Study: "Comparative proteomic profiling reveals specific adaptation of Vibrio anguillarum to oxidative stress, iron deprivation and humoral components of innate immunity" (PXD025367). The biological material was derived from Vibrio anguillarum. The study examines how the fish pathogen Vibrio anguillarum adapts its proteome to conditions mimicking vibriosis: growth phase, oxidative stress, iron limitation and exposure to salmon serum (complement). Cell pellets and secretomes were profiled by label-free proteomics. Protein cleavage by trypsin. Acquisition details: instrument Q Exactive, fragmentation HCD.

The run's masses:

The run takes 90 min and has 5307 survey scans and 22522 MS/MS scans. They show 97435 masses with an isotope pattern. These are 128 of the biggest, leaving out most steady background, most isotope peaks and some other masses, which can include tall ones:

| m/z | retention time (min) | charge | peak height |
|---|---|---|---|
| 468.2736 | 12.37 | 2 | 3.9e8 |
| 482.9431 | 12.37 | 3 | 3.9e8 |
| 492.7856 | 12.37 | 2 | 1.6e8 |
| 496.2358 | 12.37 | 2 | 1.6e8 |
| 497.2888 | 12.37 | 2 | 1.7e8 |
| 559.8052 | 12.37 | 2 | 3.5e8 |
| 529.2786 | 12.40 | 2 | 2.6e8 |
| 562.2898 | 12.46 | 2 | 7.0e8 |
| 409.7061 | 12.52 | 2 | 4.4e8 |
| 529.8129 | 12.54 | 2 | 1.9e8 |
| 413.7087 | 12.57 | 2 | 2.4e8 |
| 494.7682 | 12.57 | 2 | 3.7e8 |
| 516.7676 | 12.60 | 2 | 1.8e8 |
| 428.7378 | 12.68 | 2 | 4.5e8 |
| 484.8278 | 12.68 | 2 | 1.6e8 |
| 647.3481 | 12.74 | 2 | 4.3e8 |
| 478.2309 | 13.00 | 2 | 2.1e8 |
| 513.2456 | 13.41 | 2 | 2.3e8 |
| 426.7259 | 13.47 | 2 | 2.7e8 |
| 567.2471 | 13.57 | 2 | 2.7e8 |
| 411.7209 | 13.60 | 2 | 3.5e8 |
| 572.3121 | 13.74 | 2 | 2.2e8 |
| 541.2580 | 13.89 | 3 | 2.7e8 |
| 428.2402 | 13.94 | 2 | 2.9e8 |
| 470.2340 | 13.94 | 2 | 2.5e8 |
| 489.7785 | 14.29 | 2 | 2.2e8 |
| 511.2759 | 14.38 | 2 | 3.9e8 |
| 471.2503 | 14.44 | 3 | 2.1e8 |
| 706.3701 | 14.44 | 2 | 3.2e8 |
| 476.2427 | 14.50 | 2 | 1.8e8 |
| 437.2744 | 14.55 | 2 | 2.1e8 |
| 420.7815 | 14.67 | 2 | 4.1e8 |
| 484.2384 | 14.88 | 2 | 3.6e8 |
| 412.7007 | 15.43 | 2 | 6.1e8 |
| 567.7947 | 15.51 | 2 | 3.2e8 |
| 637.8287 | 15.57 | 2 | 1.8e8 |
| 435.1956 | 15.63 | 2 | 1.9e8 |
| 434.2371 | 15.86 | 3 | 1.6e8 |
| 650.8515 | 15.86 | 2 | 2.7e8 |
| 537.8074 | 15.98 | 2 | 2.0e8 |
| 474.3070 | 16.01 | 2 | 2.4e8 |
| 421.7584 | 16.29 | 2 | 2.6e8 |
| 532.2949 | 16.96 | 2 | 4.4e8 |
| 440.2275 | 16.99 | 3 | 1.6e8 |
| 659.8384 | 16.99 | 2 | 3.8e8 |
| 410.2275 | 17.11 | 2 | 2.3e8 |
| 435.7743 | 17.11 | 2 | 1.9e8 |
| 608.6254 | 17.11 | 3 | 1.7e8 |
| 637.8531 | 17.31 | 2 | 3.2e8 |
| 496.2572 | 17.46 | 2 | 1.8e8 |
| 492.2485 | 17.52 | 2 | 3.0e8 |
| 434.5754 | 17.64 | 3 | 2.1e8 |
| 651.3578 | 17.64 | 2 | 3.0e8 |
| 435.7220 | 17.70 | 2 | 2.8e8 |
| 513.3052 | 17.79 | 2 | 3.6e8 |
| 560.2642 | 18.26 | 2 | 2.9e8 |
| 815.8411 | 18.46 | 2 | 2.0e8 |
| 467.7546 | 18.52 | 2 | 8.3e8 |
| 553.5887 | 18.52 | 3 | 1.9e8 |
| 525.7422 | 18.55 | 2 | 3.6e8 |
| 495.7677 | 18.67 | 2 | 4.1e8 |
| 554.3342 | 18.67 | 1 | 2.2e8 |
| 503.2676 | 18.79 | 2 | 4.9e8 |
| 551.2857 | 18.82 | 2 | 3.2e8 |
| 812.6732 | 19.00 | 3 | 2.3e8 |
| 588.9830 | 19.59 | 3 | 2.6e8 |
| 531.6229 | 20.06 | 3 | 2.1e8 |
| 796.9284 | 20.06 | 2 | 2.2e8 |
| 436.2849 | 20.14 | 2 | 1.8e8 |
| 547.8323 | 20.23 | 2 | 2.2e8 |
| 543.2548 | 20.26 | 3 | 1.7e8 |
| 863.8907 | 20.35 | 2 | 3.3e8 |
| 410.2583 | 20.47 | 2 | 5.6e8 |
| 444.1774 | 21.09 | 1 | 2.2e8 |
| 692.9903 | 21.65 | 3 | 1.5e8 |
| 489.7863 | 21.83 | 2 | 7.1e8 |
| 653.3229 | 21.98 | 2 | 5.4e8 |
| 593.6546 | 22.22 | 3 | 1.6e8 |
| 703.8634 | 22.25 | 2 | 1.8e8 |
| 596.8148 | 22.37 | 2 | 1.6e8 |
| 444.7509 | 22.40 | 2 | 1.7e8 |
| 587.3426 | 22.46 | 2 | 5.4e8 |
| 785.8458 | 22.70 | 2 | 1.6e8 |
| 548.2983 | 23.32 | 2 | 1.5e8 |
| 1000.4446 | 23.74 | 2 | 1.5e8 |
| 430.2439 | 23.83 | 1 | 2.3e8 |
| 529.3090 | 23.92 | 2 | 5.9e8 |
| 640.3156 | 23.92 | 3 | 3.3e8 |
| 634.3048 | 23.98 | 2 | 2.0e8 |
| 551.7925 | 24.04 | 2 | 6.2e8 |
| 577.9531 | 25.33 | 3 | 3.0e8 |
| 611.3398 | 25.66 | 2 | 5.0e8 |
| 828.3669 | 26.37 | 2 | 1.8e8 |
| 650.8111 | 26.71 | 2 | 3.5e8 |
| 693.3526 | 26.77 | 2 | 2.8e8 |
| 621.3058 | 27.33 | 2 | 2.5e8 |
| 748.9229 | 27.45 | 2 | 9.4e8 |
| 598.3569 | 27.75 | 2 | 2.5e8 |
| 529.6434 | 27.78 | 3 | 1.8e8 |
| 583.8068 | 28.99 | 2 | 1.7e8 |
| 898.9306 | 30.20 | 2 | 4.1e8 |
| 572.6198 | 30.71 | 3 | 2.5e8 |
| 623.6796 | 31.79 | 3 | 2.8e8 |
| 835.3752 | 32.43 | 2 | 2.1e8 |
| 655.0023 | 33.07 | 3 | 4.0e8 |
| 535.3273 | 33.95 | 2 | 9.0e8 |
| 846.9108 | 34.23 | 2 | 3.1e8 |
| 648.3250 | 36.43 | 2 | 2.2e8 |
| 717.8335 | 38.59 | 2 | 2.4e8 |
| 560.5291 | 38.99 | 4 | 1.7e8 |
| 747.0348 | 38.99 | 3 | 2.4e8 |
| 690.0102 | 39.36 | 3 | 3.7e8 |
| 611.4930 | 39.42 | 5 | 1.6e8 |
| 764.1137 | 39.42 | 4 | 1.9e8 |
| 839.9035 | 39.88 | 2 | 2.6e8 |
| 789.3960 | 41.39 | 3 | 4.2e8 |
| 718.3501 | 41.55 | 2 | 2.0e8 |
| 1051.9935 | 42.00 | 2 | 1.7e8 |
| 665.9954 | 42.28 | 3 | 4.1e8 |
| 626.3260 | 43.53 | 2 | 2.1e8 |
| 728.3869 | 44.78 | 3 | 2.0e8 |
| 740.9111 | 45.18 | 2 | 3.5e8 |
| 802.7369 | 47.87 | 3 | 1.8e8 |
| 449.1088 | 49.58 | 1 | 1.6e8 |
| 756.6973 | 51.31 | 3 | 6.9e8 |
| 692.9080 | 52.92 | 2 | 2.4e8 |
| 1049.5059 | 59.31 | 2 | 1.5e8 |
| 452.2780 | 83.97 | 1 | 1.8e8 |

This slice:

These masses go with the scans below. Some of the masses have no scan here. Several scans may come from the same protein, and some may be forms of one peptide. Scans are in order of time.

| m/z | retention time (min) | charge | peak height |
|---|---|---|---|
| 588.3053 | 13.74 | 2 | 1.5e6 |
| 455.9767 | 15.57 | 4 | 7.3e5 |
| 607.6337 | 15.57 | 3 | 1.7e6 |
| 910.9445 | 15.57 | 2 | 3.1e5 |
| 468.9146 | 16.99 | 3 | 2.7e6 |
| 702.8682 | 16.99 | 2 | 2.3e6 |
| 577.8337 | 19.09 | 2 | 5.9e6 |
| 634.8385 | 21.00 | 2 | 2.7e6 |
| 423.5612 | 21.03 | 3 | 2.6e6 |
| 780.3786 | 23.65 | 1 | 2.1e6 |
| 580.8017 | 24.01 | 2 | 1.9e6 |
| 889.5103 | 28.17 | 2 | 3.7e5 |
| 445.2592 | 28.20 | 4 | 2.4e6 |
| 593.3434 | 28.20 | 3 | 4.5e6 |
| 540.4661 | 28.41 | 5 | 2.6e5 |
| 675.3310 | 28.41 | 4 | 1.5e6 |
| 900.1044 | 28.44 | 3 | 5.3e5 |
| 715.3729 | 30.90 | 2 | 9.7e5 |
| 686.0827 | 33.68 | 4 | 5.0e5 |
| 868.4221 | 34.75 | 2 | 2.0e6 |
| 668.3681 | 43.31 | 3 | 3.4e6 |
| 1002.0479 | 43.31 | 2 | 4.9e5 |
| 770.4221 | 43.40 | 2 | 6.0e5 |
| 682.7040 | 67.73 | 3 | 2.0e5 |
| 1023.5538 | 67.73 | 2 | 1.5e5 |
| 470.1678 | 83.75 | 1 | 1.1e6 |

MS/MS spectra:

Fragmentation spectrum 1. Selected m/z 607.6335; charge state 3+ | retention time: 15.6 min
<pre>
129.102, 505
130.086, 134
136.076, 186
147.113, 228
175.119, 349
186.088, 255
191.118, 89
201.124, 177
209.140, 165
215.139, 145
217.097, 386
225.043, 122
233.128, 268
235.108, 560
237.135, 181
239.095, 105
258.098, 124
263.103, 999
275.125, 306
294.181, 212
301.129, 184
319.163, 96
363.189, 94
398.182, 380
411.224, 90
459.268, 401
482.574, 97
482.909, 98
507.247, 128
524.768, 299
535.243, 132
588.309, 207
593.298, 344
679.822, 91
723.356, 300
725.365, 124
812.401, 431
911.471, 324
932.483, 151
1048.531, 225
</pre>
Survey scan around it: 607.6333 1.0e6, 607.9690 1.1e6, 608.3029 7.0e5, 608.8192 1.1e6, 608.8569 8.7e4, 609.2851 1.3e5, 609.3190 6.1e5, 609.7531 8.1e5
Putative peptide: FDIPYHHVSHEGLNR
Confidence: 0.99
Assignments:
- 136.08: imm(Y)
- 175.12: y1
- 209.14: HV-CO internal
- 235.11: a2
- 237.14: HV internal
- 263.10: b2
- 275.13: HH internal
- 301.13: YH internal
- 363.19: y6++
- 398.18: PYH internal
- 459.27: y4
- 482.57: y12+++
- 482.91: y12+++ isotope
- 524.77: y9++
- 535.24: PYHH internal
- 588.31: y5
- 593.30: y10++
- 723.36: y12++
- 725.37: y6
- 812.40: y7
- 911.47: y8
- 1048.53: y9

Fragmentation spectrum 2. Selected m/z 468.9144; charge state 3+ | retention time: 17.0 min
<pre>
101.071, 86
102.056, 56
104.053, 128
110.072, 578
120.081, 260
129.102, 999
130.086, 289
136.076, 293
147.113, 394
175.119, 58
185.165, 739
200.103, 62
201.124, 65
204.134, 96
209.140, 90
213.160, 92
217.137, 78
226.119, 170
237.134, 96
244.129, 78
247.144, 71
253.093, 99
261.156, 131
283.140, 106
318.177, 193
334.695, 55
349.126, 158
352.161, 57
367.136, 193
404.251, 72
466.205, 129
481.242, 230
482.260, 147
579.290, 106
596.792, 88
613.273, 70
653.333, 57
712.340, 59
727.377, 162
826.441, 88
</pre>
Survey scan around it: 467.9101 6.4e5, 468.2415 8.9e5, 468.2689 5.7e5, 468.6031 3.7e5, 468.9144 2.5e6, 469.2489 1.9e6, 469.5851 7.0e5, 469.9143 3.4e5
Putative peptide: VINDHVFVYGNK
Confidence: 0.99
Assignments:
- 110.07: imm(H)
- 120.08: imm(F)
- 129.10: y1-H2O
- 130.09: y1-NH3
- 136.08: imm(Y)
- 147.11: y1
- 185.17: a2
- 209.14: HV-CO internal
- 213.16: b2
- 237.13: HV internal
- 244.13: y2-NH3
- 247.14: VF internal
- 253.09: DH internal
- 261.16: y2
- 318.18: y3
- 352.16: DHV internal
- 367.14: NDH internal
- 466.21: NDHV internal
- 481.24: y4
- 482.26: y8++
- 579.29: b5
- 596.79: y10++
- 653.33: y11++
- 727.38: y6
- 826.44: y7

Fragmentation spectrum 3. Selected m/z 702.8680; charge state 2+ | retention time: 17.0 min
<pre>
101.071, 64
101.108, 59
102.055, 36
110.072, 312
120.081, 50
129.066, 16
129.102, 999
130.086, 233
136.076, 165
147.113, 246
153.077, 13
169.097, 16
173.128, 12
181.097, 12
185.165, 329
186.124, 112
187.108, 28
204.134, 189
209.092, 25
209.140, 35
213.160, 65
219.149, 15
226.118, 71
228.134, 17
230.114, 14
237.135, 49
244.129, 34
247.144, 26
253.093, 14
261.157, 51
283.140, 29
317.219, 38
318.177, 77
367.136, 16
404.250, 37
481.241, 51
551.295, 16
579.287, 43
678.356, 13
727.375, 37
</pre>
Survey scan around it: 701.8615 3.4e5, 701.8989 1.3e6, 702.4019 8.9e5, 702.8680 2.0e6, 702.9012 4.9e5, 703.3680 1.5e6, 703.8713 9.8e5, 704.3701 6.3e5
Same neutral mass as scan 2, at another charge and at about the same time. The peaks in common include scan 2's b2, b5, y1, y2, y3, y4 and y6.
Putative peptide: VINDHVFVYGNK
Confidence: 0.99
Assignments:
- 101.11: imm(K)
- 110.07: imm(H)
- 120.08: imm(F)
- 129.10: y1-H2O
- 130.09: y1-NH3
- 136.08: imm(Y)
- 147.11: y1
- 185.17: a2
- 209.14: HV-CO internal
- 213.16: b2
- 219.15: VF-CO internal
- 228.13: IN internal
- 237.14: HV internal
- 244.13: y2-NH3
- 247.14: VF internal
- 253.09: DH internal
- 261.16: y2
- 318.18: y3
- 367.14: NDH internal
- 481.24: y4
- 551.30: a5
- 579.29: b5
- 678.36: b6
- 727.38: y6

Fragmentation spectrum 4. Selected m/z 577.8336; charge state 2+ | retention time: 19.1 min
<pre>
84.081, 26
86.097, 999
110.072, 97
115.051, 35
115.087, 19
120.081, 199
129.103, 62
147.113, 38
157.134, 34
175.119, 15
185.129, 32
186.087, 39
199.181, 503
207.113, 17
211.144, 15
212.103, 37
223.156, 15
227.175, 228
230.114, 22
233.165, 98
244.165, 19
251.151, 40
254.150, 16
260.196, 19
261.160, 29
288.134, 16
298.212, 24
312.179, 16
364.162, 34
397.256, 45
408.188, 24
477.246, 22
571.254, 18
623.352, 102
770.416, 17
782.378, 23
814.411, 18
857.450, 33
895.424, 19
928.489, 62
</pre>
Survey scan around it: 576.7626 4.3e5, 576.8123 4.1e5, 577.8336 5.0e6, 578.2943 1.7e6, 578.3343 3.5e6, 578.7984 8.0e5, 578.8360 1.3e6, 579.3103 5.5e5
Putative peptide: ILASFPEHLK
Confidence: 0.99
Assignments:
- 84.08: imm(K-NH3)
- 86.10: imm(L/I)
- 110.07: imm(H)
- 120.08: imm(F)
- 129.10: y1-H2O
- 147.11: y1
- 157.13: LA-CO internal
- 185.13: LA internal
- 199.18: a2
- 223.16: HL-CO internal
- 227.18: b2
- 251.15: HL internal
- 260.20: y2
- 298.21: b3
- 312.18: y5++
- 364.16: PEH internal
- 397.26: y3
- 477.25: PEHL internal
- 623.35: y5
- 770.42: y6
- 857.45: y7
- 928.49: y8

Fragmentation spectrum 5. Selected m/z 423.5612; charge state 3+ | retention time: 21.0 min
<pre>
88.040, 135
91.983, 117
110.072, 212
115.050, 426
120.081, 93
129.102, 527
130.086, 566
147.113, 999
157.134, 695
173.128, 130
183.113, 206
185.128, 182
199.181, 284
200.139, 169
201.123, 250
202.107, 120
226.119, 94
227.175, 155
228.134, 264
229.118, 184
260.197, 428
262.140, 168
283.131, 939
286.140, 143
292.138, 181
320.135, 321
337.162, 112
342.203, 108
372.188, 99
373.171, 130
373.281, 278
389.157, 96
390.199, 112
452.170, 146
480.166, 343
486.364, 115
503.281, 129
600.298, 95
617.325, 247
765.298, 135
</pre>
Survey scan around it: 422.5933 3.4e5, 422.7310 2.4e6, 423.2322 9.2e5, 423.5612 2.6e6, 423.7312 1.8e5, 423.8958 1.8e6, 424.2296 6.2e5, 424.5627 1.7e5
Putative peptide: EAHC(+57.02)LGDILIK
Confidence: 0.90
Assignments:
- 88.04: imm(D)
- 110.07: imm(H)
- 129.10: y1-H2O
- 130.09: y1-NH3
- 147.11: y1
- 260.20: y2
- 286.14: LGD internal
- 320.14: b3-H2O
- 342.20: DIL internal
- 373.28: y3
- 480.17: b4-H2O
- 486.36: y4
- 765.30: b7-H2O

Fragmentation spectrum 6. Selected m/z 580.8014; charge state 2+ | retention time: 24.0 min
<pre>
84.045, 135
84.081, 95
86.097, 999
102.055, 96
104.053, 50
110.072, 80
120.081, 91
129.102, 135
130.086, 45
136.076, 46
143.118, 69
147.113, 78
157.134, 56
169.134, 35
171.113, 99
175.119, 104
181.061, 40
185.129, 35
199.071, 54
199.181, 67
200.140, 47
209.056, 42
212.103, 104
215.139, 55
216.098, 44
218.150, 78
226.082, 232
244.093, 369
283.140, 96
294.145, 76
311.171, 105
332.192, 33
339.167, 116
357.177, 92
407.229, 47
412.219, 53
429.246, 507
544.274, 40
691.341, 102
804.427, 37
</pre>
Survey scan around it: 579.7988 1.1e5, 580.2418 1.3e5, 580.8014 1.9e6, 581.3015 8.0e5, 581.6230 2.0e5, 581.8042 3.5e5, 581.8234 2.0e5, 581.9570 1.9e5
Putative peptide: ENLIFDPNAK
Confidence: 0.99
Assignments:
- 84.05: imm(E-H2O)
- 84.08: imm(K-NH3)
- 86.10: imm(L/I)
- 102.06: a1
- 120.08: imm(F)
- 129.10: y1-H2O
- 130.09: y1-NH3
- 147.11: y1
- 200.14: y2-H2O
- 212.10: PN internal
- 216.10: a2
- 218.15: y2
- 226.08: b2-H2O
- 244.09: b2
- 283.14: PNA internal
- 332.19: y3
- 339.17: b3-H2O
- 357.18: b3
- 412.22: y4-NH3
- 429.25: y4
- 544.27: y5
- 691.34: y6
- 804.43: y7

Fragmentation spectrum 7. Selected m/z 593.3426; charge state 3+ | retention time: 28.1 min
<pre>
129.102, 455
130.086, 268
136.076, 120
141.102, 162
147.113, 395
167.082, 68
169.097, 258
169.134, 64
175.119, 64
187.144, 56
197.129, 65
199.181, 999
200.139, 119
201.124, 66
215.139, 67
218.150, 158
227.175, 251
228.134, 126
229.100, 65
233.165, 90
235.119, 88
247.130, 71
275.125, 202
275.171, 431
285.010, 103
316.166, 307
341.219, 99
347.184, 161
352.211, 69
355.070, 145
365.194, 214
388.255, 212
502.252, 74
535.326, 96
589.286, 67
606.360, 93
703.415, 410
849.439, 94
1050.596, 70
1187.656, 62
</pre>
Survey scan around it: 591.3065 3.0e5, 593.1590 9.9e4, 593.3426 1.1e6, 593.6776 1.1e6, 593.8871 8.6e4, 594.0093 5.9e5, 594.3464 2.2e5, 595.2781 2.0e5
Putative peptide: IINIHHSFLPAFIGAK
Confidence: 0.99
Assignments:
- 129.10: y1-H2O
- 130.09: y1-NH3
- 141.10: PA-CO internal
- 147.11: y1
- 169.10: PA internal
- 199.18: a2
- 200.14: y2-H2O
- 201.12: y2-NH3
- 218.15: y2
- 227.18: b2
- 228.13: IN internal
- 247.13: HH-CO internal
- 275.13: HH internal
- 275.17: y3
- 316.17: PAF internal
- 341.22: b3
- 352.21: y7++
- 365.19: NIH internal
- 388.26: y4
- 502.25: NIHH internal
- 535.33: y5
- 606.36: y6
- 703.42: y7
- 1050.60: y10
- 1187.66: y11

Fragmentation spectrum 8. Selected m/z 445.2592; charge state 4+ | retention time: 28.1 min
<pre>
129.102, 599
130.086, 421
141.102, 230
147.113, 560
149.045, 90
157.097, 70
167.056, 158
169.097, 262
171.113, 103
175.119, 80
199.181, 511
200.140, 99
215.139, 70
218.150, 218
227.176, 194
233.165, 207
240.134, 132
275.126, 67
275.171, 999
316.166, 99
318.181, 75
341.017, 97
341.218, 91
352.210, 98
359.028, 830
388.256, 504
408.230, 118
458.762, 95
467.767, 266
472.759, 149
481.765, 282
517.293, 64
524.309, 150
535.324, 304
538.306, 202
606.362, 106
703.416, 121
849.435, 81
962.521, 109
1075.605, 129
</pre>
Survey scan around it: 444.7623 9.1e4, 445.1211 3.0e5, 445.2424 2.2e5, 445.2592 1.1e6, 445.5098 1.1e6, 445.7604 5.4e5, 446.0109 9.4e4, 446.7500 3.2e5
Same neutral mass as scan 7, in a different charge state and at about the same time. Recurring here: that scan's y1, y2, y3, y4, y5, y6, y7 and y7++.
Putative peptide: IINIHHSFLPAFIGAK
Confidence: 0.99
Assignments:
- 129.10: y1-H2O
- 130.09: y1-NH3
- 141.10: PA-CO internal
- 147.11: y1
- 169.10: PA internal
- 171.11: IG internal
- 199.18: a2
- 200.14: y2-H2O
- 218.15: y2
- 227.18: b2
- 275.13: HH internal
- 275.17: y3
- 316.17: PAF internal
- 318.18: FIG internal
- 341.22: b3
- 352.21: y7++
- 388.26: y4
- 408.23: b7++
- 472.76: b8-H2O++
- 481.77: b8++
- 517.29: y10-NH3++
- 535.32: y5
- 538.31: b9++
- 606.36: y6
- 703.42: y7
- 962.52: b8
- 1075.61: b9

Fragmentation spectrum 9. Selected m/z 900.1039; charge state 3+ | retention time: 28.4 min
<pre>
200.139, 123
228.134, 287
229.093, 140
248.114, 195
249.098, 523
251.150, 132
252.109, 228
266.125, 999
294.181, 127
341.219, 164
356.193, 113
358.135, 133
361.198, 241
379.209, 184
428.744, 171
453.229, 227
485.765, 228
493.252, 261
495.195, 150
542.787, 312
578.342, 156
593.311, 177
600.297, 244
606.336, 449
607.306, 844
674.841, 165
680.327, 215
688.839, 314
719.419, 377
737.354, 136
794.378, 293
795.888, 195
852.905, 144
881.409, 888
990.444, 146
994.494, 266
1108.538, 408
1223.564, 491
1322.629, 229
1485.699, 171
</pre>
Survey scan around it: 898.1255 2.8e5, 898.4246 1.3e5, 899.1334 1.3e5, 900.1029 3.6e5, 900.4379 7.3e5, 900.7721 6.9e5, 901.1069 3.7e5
Putative peptide: HQLNIIHNNEYVDNISGHFFMR
Confidence: 0.99
Assignments:
- 200.14: LN-CO internal
- 228.13: LN internal
- 229.09: NN internal
- 248.11: b2-H2O
- 249.10: b2-NH3
- 251.15: IH internal
- 252.11: HN internal
- 266.13: b2
- 341.22: LNI internal
- 356.19: QLN internal
- 358.14: NNE internal
- 361.20: b3-H2O
- 379.21: b3
- 428.74: b7++
- 453.23: y3
- 485.77: b8++
- 493.25: b4
- 495.20: HNNE internal
- 542.79: b9++
- 578.34: a5
- 600.30: y4
- 606.34: b5
- 607.31: b10++
- 680.33: b11-NH3++
- 688.84: b11++
- 719.42: b6
- 737.35: y5
- 794.38: y6
- 795.89: b13++
- 852.91: b14++
- 881.41: y7
- 990.44: y16++
- 994.49: y8
- 1108.54: y9
- 1223.56: y10
- 1322.63: y11
- 1485.70: y12

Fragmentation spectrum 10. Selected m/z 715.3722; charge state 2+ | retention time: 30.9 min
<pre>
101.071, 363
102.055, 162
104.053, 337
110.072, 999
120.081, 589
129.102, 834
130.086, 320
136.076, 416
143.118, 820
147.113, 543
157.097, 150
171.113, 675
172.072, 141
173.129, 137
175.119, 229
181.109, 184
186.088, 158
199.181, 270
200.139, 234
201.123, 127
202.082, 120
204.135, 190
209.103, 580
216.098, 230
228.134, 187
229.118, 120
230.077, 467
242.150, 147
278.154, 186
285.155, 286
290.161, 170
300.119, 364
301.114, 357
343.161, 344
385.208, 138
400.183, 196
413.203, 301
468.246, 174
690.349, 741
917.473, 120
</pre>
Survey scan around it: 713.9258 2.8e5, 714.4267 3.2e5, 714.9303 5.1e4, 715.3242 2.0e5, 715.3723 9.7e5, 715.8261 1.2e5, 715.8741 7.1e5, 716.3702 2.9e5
Putative peptide: VANDLNIPSDLMK
Confidence: 0.98
Assignments:
- 104.05: imm(M)
- 129.10: y1-H2O
- 130.09: y1-NH3
- 143.12: a2
- 147.11: y1
- 171.11: b2
- 278.15: y2
- 285.16: b3
- 300.12: PSD internal
- 301.11: AND internal
- 343.16: NDL internal
- 400.18: b4
- 413.20: IPSD internal
- 690.35: y6
- 917.47: y8

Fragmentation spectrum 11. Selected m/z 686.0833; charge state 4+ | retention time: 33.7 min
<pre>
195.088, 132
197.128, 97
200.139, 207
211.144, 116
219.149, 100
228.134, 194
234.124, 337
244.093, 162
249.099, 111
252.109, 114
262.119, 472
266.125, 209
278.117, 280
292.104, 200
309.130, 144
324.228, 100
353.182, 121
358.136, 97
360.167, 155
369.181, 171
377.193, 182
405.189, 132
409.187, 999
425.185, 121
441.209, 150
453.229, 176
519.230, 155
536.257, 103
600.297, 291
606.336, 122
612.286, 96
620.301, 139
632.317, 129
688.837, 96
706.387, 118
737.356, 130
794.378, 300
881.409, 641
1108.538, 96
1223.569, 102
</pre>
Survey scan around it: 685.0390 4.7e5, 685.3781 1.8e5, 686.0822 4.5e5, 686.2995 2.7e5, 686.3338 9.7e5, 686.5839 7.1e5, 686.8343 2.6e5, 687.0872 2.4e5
Putative peptide: (+43.01)-HQLNIIHNNEYVDNISGHFFMR
Confidence: 0.35
Assignments:
- 195.09: GH internal
- 200.14: LN-CO internal
- 228.13: LN internal
- 244.09: NE internal
- 252.11: HN internal
- 292.10: b2-NH3
- 309.13: b2
- 358.14: NNE internal
- 369.18: y5++
- 405.19: b3-NH3
- 441.21: y7++
- 453.23: y3
- 519.23: b4-NH3
- 536.26: b4
- 600.30: y4
- 612.29: y10++
- 620.30: b10-NH3++
- 632.32: b5-NH3
- 737.36: y5
- 794.38: y6
- 881.41: y7
- 1108.54: y9
- 1223.57: y10

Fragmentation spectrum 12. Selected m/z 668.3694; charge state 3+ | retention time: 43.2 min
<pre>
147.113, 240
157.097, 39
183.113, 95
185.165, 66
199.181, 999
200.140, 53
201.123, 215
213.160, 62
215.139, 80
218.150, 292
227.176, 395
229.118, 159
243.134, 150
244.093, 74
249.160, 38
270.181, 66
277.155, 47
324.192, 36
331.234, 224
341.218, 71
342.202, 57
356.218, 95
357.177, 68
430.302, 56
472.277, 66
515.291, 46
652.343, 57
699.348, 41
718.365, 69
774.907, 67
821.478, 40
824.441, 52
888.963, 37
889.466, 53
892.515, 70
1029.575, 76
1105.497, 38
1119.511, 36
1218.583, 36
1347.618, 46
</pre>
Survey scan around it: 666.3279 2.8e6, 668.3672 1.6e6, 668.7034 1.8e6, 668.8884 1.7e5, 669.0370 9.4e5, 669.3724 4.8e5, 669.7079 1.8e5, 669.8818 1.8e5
Putative peptide: LLEVLDQYHADYLVLAK
Confidence: 0.99
Assignments:
- 147.11: y1
- 185.17: VL-CO internal
- 199.18: a2
- 200.14: y2-H2O
- 201.12: y2-NH3
- 213.16: VL internal
- 215.14: LE-CO internal
- 218.15: y2
- 227.18: b2
- 229.12: EV internal
- 243.13: LE internal
- 244.09: DQ internal
- 249.16: YL-CO internal
- 277.16: YL internal
- 324.19: LEV-H2O internal
- 331.23: y3
- 342.20: LEV internal
- 356.22: b3
- 357.18: LDQ internal
- 430.30: y4
- 515.29: y9++
- 652.34: y11-NH3++
- 718.37: y12++
- 774.91: y13++
- 821.48: y7
- 824.44: y14++
- 888.96: y15++
- 889.47: y15++ isotope
- 892.52: y8
- 1029.58: y9

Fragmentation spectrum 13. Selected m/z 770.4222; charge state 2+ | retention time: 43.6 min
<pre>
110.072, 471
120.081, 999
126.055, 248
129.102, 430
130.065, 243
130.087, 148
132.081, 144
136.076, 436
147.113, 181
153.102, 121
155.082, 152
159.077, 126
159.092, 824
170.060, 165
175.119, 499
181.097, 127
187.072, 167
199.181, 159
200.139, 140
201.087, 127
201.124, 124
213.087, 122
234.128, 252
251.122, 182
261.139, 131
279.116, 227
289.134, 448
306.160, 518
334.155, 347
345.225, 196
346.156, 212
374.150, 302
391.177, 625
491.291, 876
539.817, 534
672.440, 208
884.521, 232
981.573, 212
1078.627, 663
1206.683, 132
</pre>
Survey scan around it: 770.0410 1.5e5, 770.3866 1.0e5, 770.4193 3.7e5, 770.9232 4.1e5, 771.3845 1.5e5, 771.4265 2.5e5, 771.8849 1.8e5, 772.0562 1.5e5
Putative peptide: WFGAPPPDLTLVAR
Confidence: 0.99
Assignments:
- 120.08: imm(F)
- 159.09: imm(W)
- 175.12: y1
- 213.09: PD internal
- 306.16: a2
- 334.16: b2
- 345.23: y3
- 391.18: b3
- 491.29: y9++
- 539.82: y10++
- 672.44: y6
- 884.52: y8
- 981.57: y9
- 1078.63: y10
- 1206.68: y12

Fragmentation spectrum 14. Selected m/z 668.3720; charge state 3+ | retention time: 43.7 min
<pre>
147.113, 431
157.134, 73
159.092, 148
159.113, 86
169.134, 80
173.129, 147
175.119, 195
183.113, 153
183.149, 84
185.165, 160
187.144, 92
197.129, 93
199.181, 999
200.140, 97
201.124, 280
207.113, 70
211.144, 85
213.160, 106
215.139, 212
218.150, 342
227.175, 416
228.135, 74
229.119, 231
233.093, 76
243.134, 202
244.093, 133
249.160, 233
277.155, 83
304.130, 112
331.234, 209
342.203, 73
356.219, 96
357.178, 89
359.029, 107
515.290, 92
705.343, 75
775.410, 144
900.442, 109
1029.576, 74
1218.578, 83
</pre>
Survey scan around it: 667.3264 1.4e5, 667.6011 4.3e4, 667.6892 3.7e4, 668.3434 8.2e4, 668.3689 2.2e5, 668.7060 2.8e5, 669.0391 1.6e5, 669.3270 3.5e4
Same precursor as scan 12 and at about the same time. Shared peaks include that scan's b2, b3, y1, y2, y3, y9 and y9++.
Putative peptide: LLEVLDQYHADYLVLAK
Confidence: 0.90
Assignments:
- 147.11: y1
- 185.17: VL-CO internal
- 199.18: a2
- 200.14: y2-H2O
- 201.12: y2-NH3
- 213.16: VL internal
- 215.14: LE-CO internal
- 218.15: y2
- 227.18: b2
- 229.12: EV internal
- 243.13: LE internal
- 244.09: DQ internal
- 249.16: YL-CO internal
- 277.16: YL internal
- 331.23: y3
- 342.20: LEV internal
- 356.22: b3
- 357.18: LDQ internal
- 515.29: y9++
- 1029.58: y9

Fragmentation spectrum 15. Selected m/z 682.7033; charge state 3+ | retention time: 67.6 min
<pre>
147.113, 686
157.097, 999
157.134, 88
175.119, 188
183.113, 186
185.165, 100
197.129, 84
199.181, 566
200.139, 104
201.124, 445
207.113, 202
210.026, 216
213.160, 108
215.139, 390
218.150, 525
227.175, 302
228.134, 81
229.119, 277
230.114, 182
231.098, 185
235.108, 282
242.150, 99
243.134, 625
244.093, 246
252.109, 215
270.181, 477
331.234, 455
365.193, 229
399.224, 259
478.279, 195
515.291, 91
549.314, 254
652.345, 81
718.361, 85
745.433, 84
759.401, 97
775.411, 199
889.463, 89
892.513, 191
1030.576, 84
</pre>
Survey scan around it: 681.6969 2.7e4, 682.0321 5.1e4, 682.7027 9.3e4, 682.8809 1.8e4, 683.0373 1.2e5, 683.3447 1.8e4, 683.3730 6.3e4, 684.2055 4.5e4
Compared with scan 14, the neutral mass is about 42.99 Da heavier. Shared peaks include scan 14's y1, y2, y3 and y9++.
Putative peptide: (+43.01)-LLEVLDQYHADYLVLAK
Confidence: 0.90
Assignments:
- 147.11: y1
- 157.10: b1
- 185.17: VL-CO internal
- 200.14: y2-H2O
- 201.12: y2-NH3
- 213.16: VL internal
- 215.14: LE-CO internal
- 218.15: y2
- 229.12: EV internal
- 243.13: LE internal
- 244.09: DQ internal
- 270.18: b2
- 331.23: y3
- 399.22: b3
- 515.29: y9++
- 718.36: y12++
- 892.51: y8

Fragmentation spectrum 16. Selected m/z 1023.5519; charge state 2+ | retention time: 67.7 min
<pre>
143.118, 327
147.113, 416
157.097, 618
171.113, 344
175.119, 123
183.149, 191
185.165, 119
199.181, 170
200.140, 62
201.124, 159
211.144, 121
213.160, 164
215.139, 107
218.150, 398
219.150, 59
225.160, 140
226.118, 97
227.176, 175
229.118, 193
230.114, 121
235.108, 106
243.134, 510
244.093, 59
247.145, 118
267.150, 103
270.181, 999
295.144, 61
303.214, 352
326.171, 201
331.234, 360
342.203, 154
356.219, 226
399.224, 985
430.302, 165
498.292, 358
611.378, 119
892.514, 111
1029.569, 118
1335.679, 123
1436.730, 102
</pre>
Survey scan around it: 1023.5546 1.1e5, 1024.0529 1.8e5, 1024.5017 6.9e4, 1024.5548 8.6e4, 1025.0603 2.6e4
Same neutral mass as scan 15, at another charge and at about the same time. The peaks in common include that scan's b1, b2, b3, y1, y2, y3 and y8.
Putative peptide: (+43.01)-LLEVLDQYHADYLVLAK
Confidence: 0.90
Assignments:
- 147.11: y1
- 157.10: b1
- 185.17: VL-CO internal
- 200.14: y2-H2O
- 201.12: y2-NH3
- 213.16: VL internal
- 215.14: LE-CO internal
- 218.15: y2
- 229.12: EV internal
- 243.13: LE internal
- 244.09: DQ internal
- 270.18: b2
- 331.23: y3
- 342.20: LEV internal
- 399.22: b3
- 430.30: y4
- 498.29: b4
- 611.38: b5
- 892.51: y8
- 1029.57: y9

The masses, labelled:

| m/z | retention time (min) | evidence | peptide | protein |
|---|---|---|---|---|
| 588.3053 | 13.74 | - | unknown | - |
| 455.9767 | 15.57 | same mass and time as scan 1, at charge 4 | FDIPYHHVSHEGLNR | purU |
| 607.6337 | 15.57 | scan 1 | FDIPYHHVSHEGLNR | purU |
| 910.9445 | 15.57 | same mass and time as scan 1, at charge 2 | FDIPYHHVSHEGLNR | purU |
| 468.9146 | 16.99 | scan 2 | VINDHVFVYGNK | purU |
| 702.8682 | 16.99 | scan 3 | VINDHVFVYGNK | purU |
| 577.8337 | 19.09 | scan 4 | ILASFPEHLK | Isocitrate dehydrogenase [NADP] (A0AAW4AU71) |
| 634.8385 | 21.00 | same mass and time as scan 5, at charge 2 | EAHC(+57.02)LGDILIK | purU |
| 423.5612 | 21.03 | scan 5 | EAHC(+57.02)LGDILIK | purU |
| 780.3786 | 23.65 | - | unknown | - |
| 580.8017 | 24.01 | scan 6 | ENLIFDPNAK | Cytochrome c1 (A0AAW4BFH4) |
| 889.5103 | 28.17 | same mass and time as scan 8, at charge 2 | IINIHHSFLPAFIGAK | purU |
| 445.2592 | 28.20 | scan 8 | IINIHHSFLPAFIGAK | purU |
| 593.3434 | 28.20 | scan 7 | IINIHHSFLPAFIGAK | purU |
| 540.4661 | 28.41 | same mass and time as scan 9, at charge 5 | HQLNIIHNNEYVDNISGHFFMR | purU |
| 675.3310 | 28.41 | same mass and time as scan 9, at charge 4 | HQLNIIHNNEYVDNISGHFFMR | purU |
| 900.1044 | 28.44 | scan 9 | HQLNIIHNNEYVDNISGHFFMR | purU |
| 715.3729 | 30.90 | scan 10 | VANDLNIPSDLMK | Cytochrome c1 (A0AAW4BFH4) |
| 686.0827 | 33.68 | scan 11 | (+43.01)-HQLNIIHNNEYVDNISGHFFMR (only a guess) | purU, if the peptide is right |
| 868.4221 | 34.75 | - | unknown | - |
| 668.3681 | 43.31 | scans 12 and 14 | LLEVLDQYHADYLVLAK | purU |
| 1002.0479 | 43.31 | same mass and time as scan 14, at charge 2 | LLEVLDQYHADYLVLAK | purU |
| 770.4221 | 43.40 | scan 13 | WFGAPPPDLTLVAR | Cytochrome c1 (A0AAW4BFH4) |
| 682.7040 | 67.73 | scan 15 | (+43.01)-LLEVLDQYHADYLVLAK | purU |
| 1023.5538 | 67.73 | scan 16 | (+43.01)-LLEVLDQYHADYLVLAK | purU |
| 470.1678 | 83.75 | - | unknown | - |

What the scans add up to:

- Scans 1, 2, 3, 5, 7, 8, 9, 12, 14, 15 and 16: 6 peptides of Formyltetrahydrofolate deformylase (purU, A0A1Q1I3I1). These scans cover residues 27-48, 91-101, 128-142, 149-165, 182-197 and 262-273 of its 277 residues. Scan 11 may belong here too.
- Scans 6, 10 and 13: 3 peptides of Cytochrome c1 (ERJ77_13380, A0AAW4BFH4). These scans cover residues 63-85 and 102-115 of its 245 residues.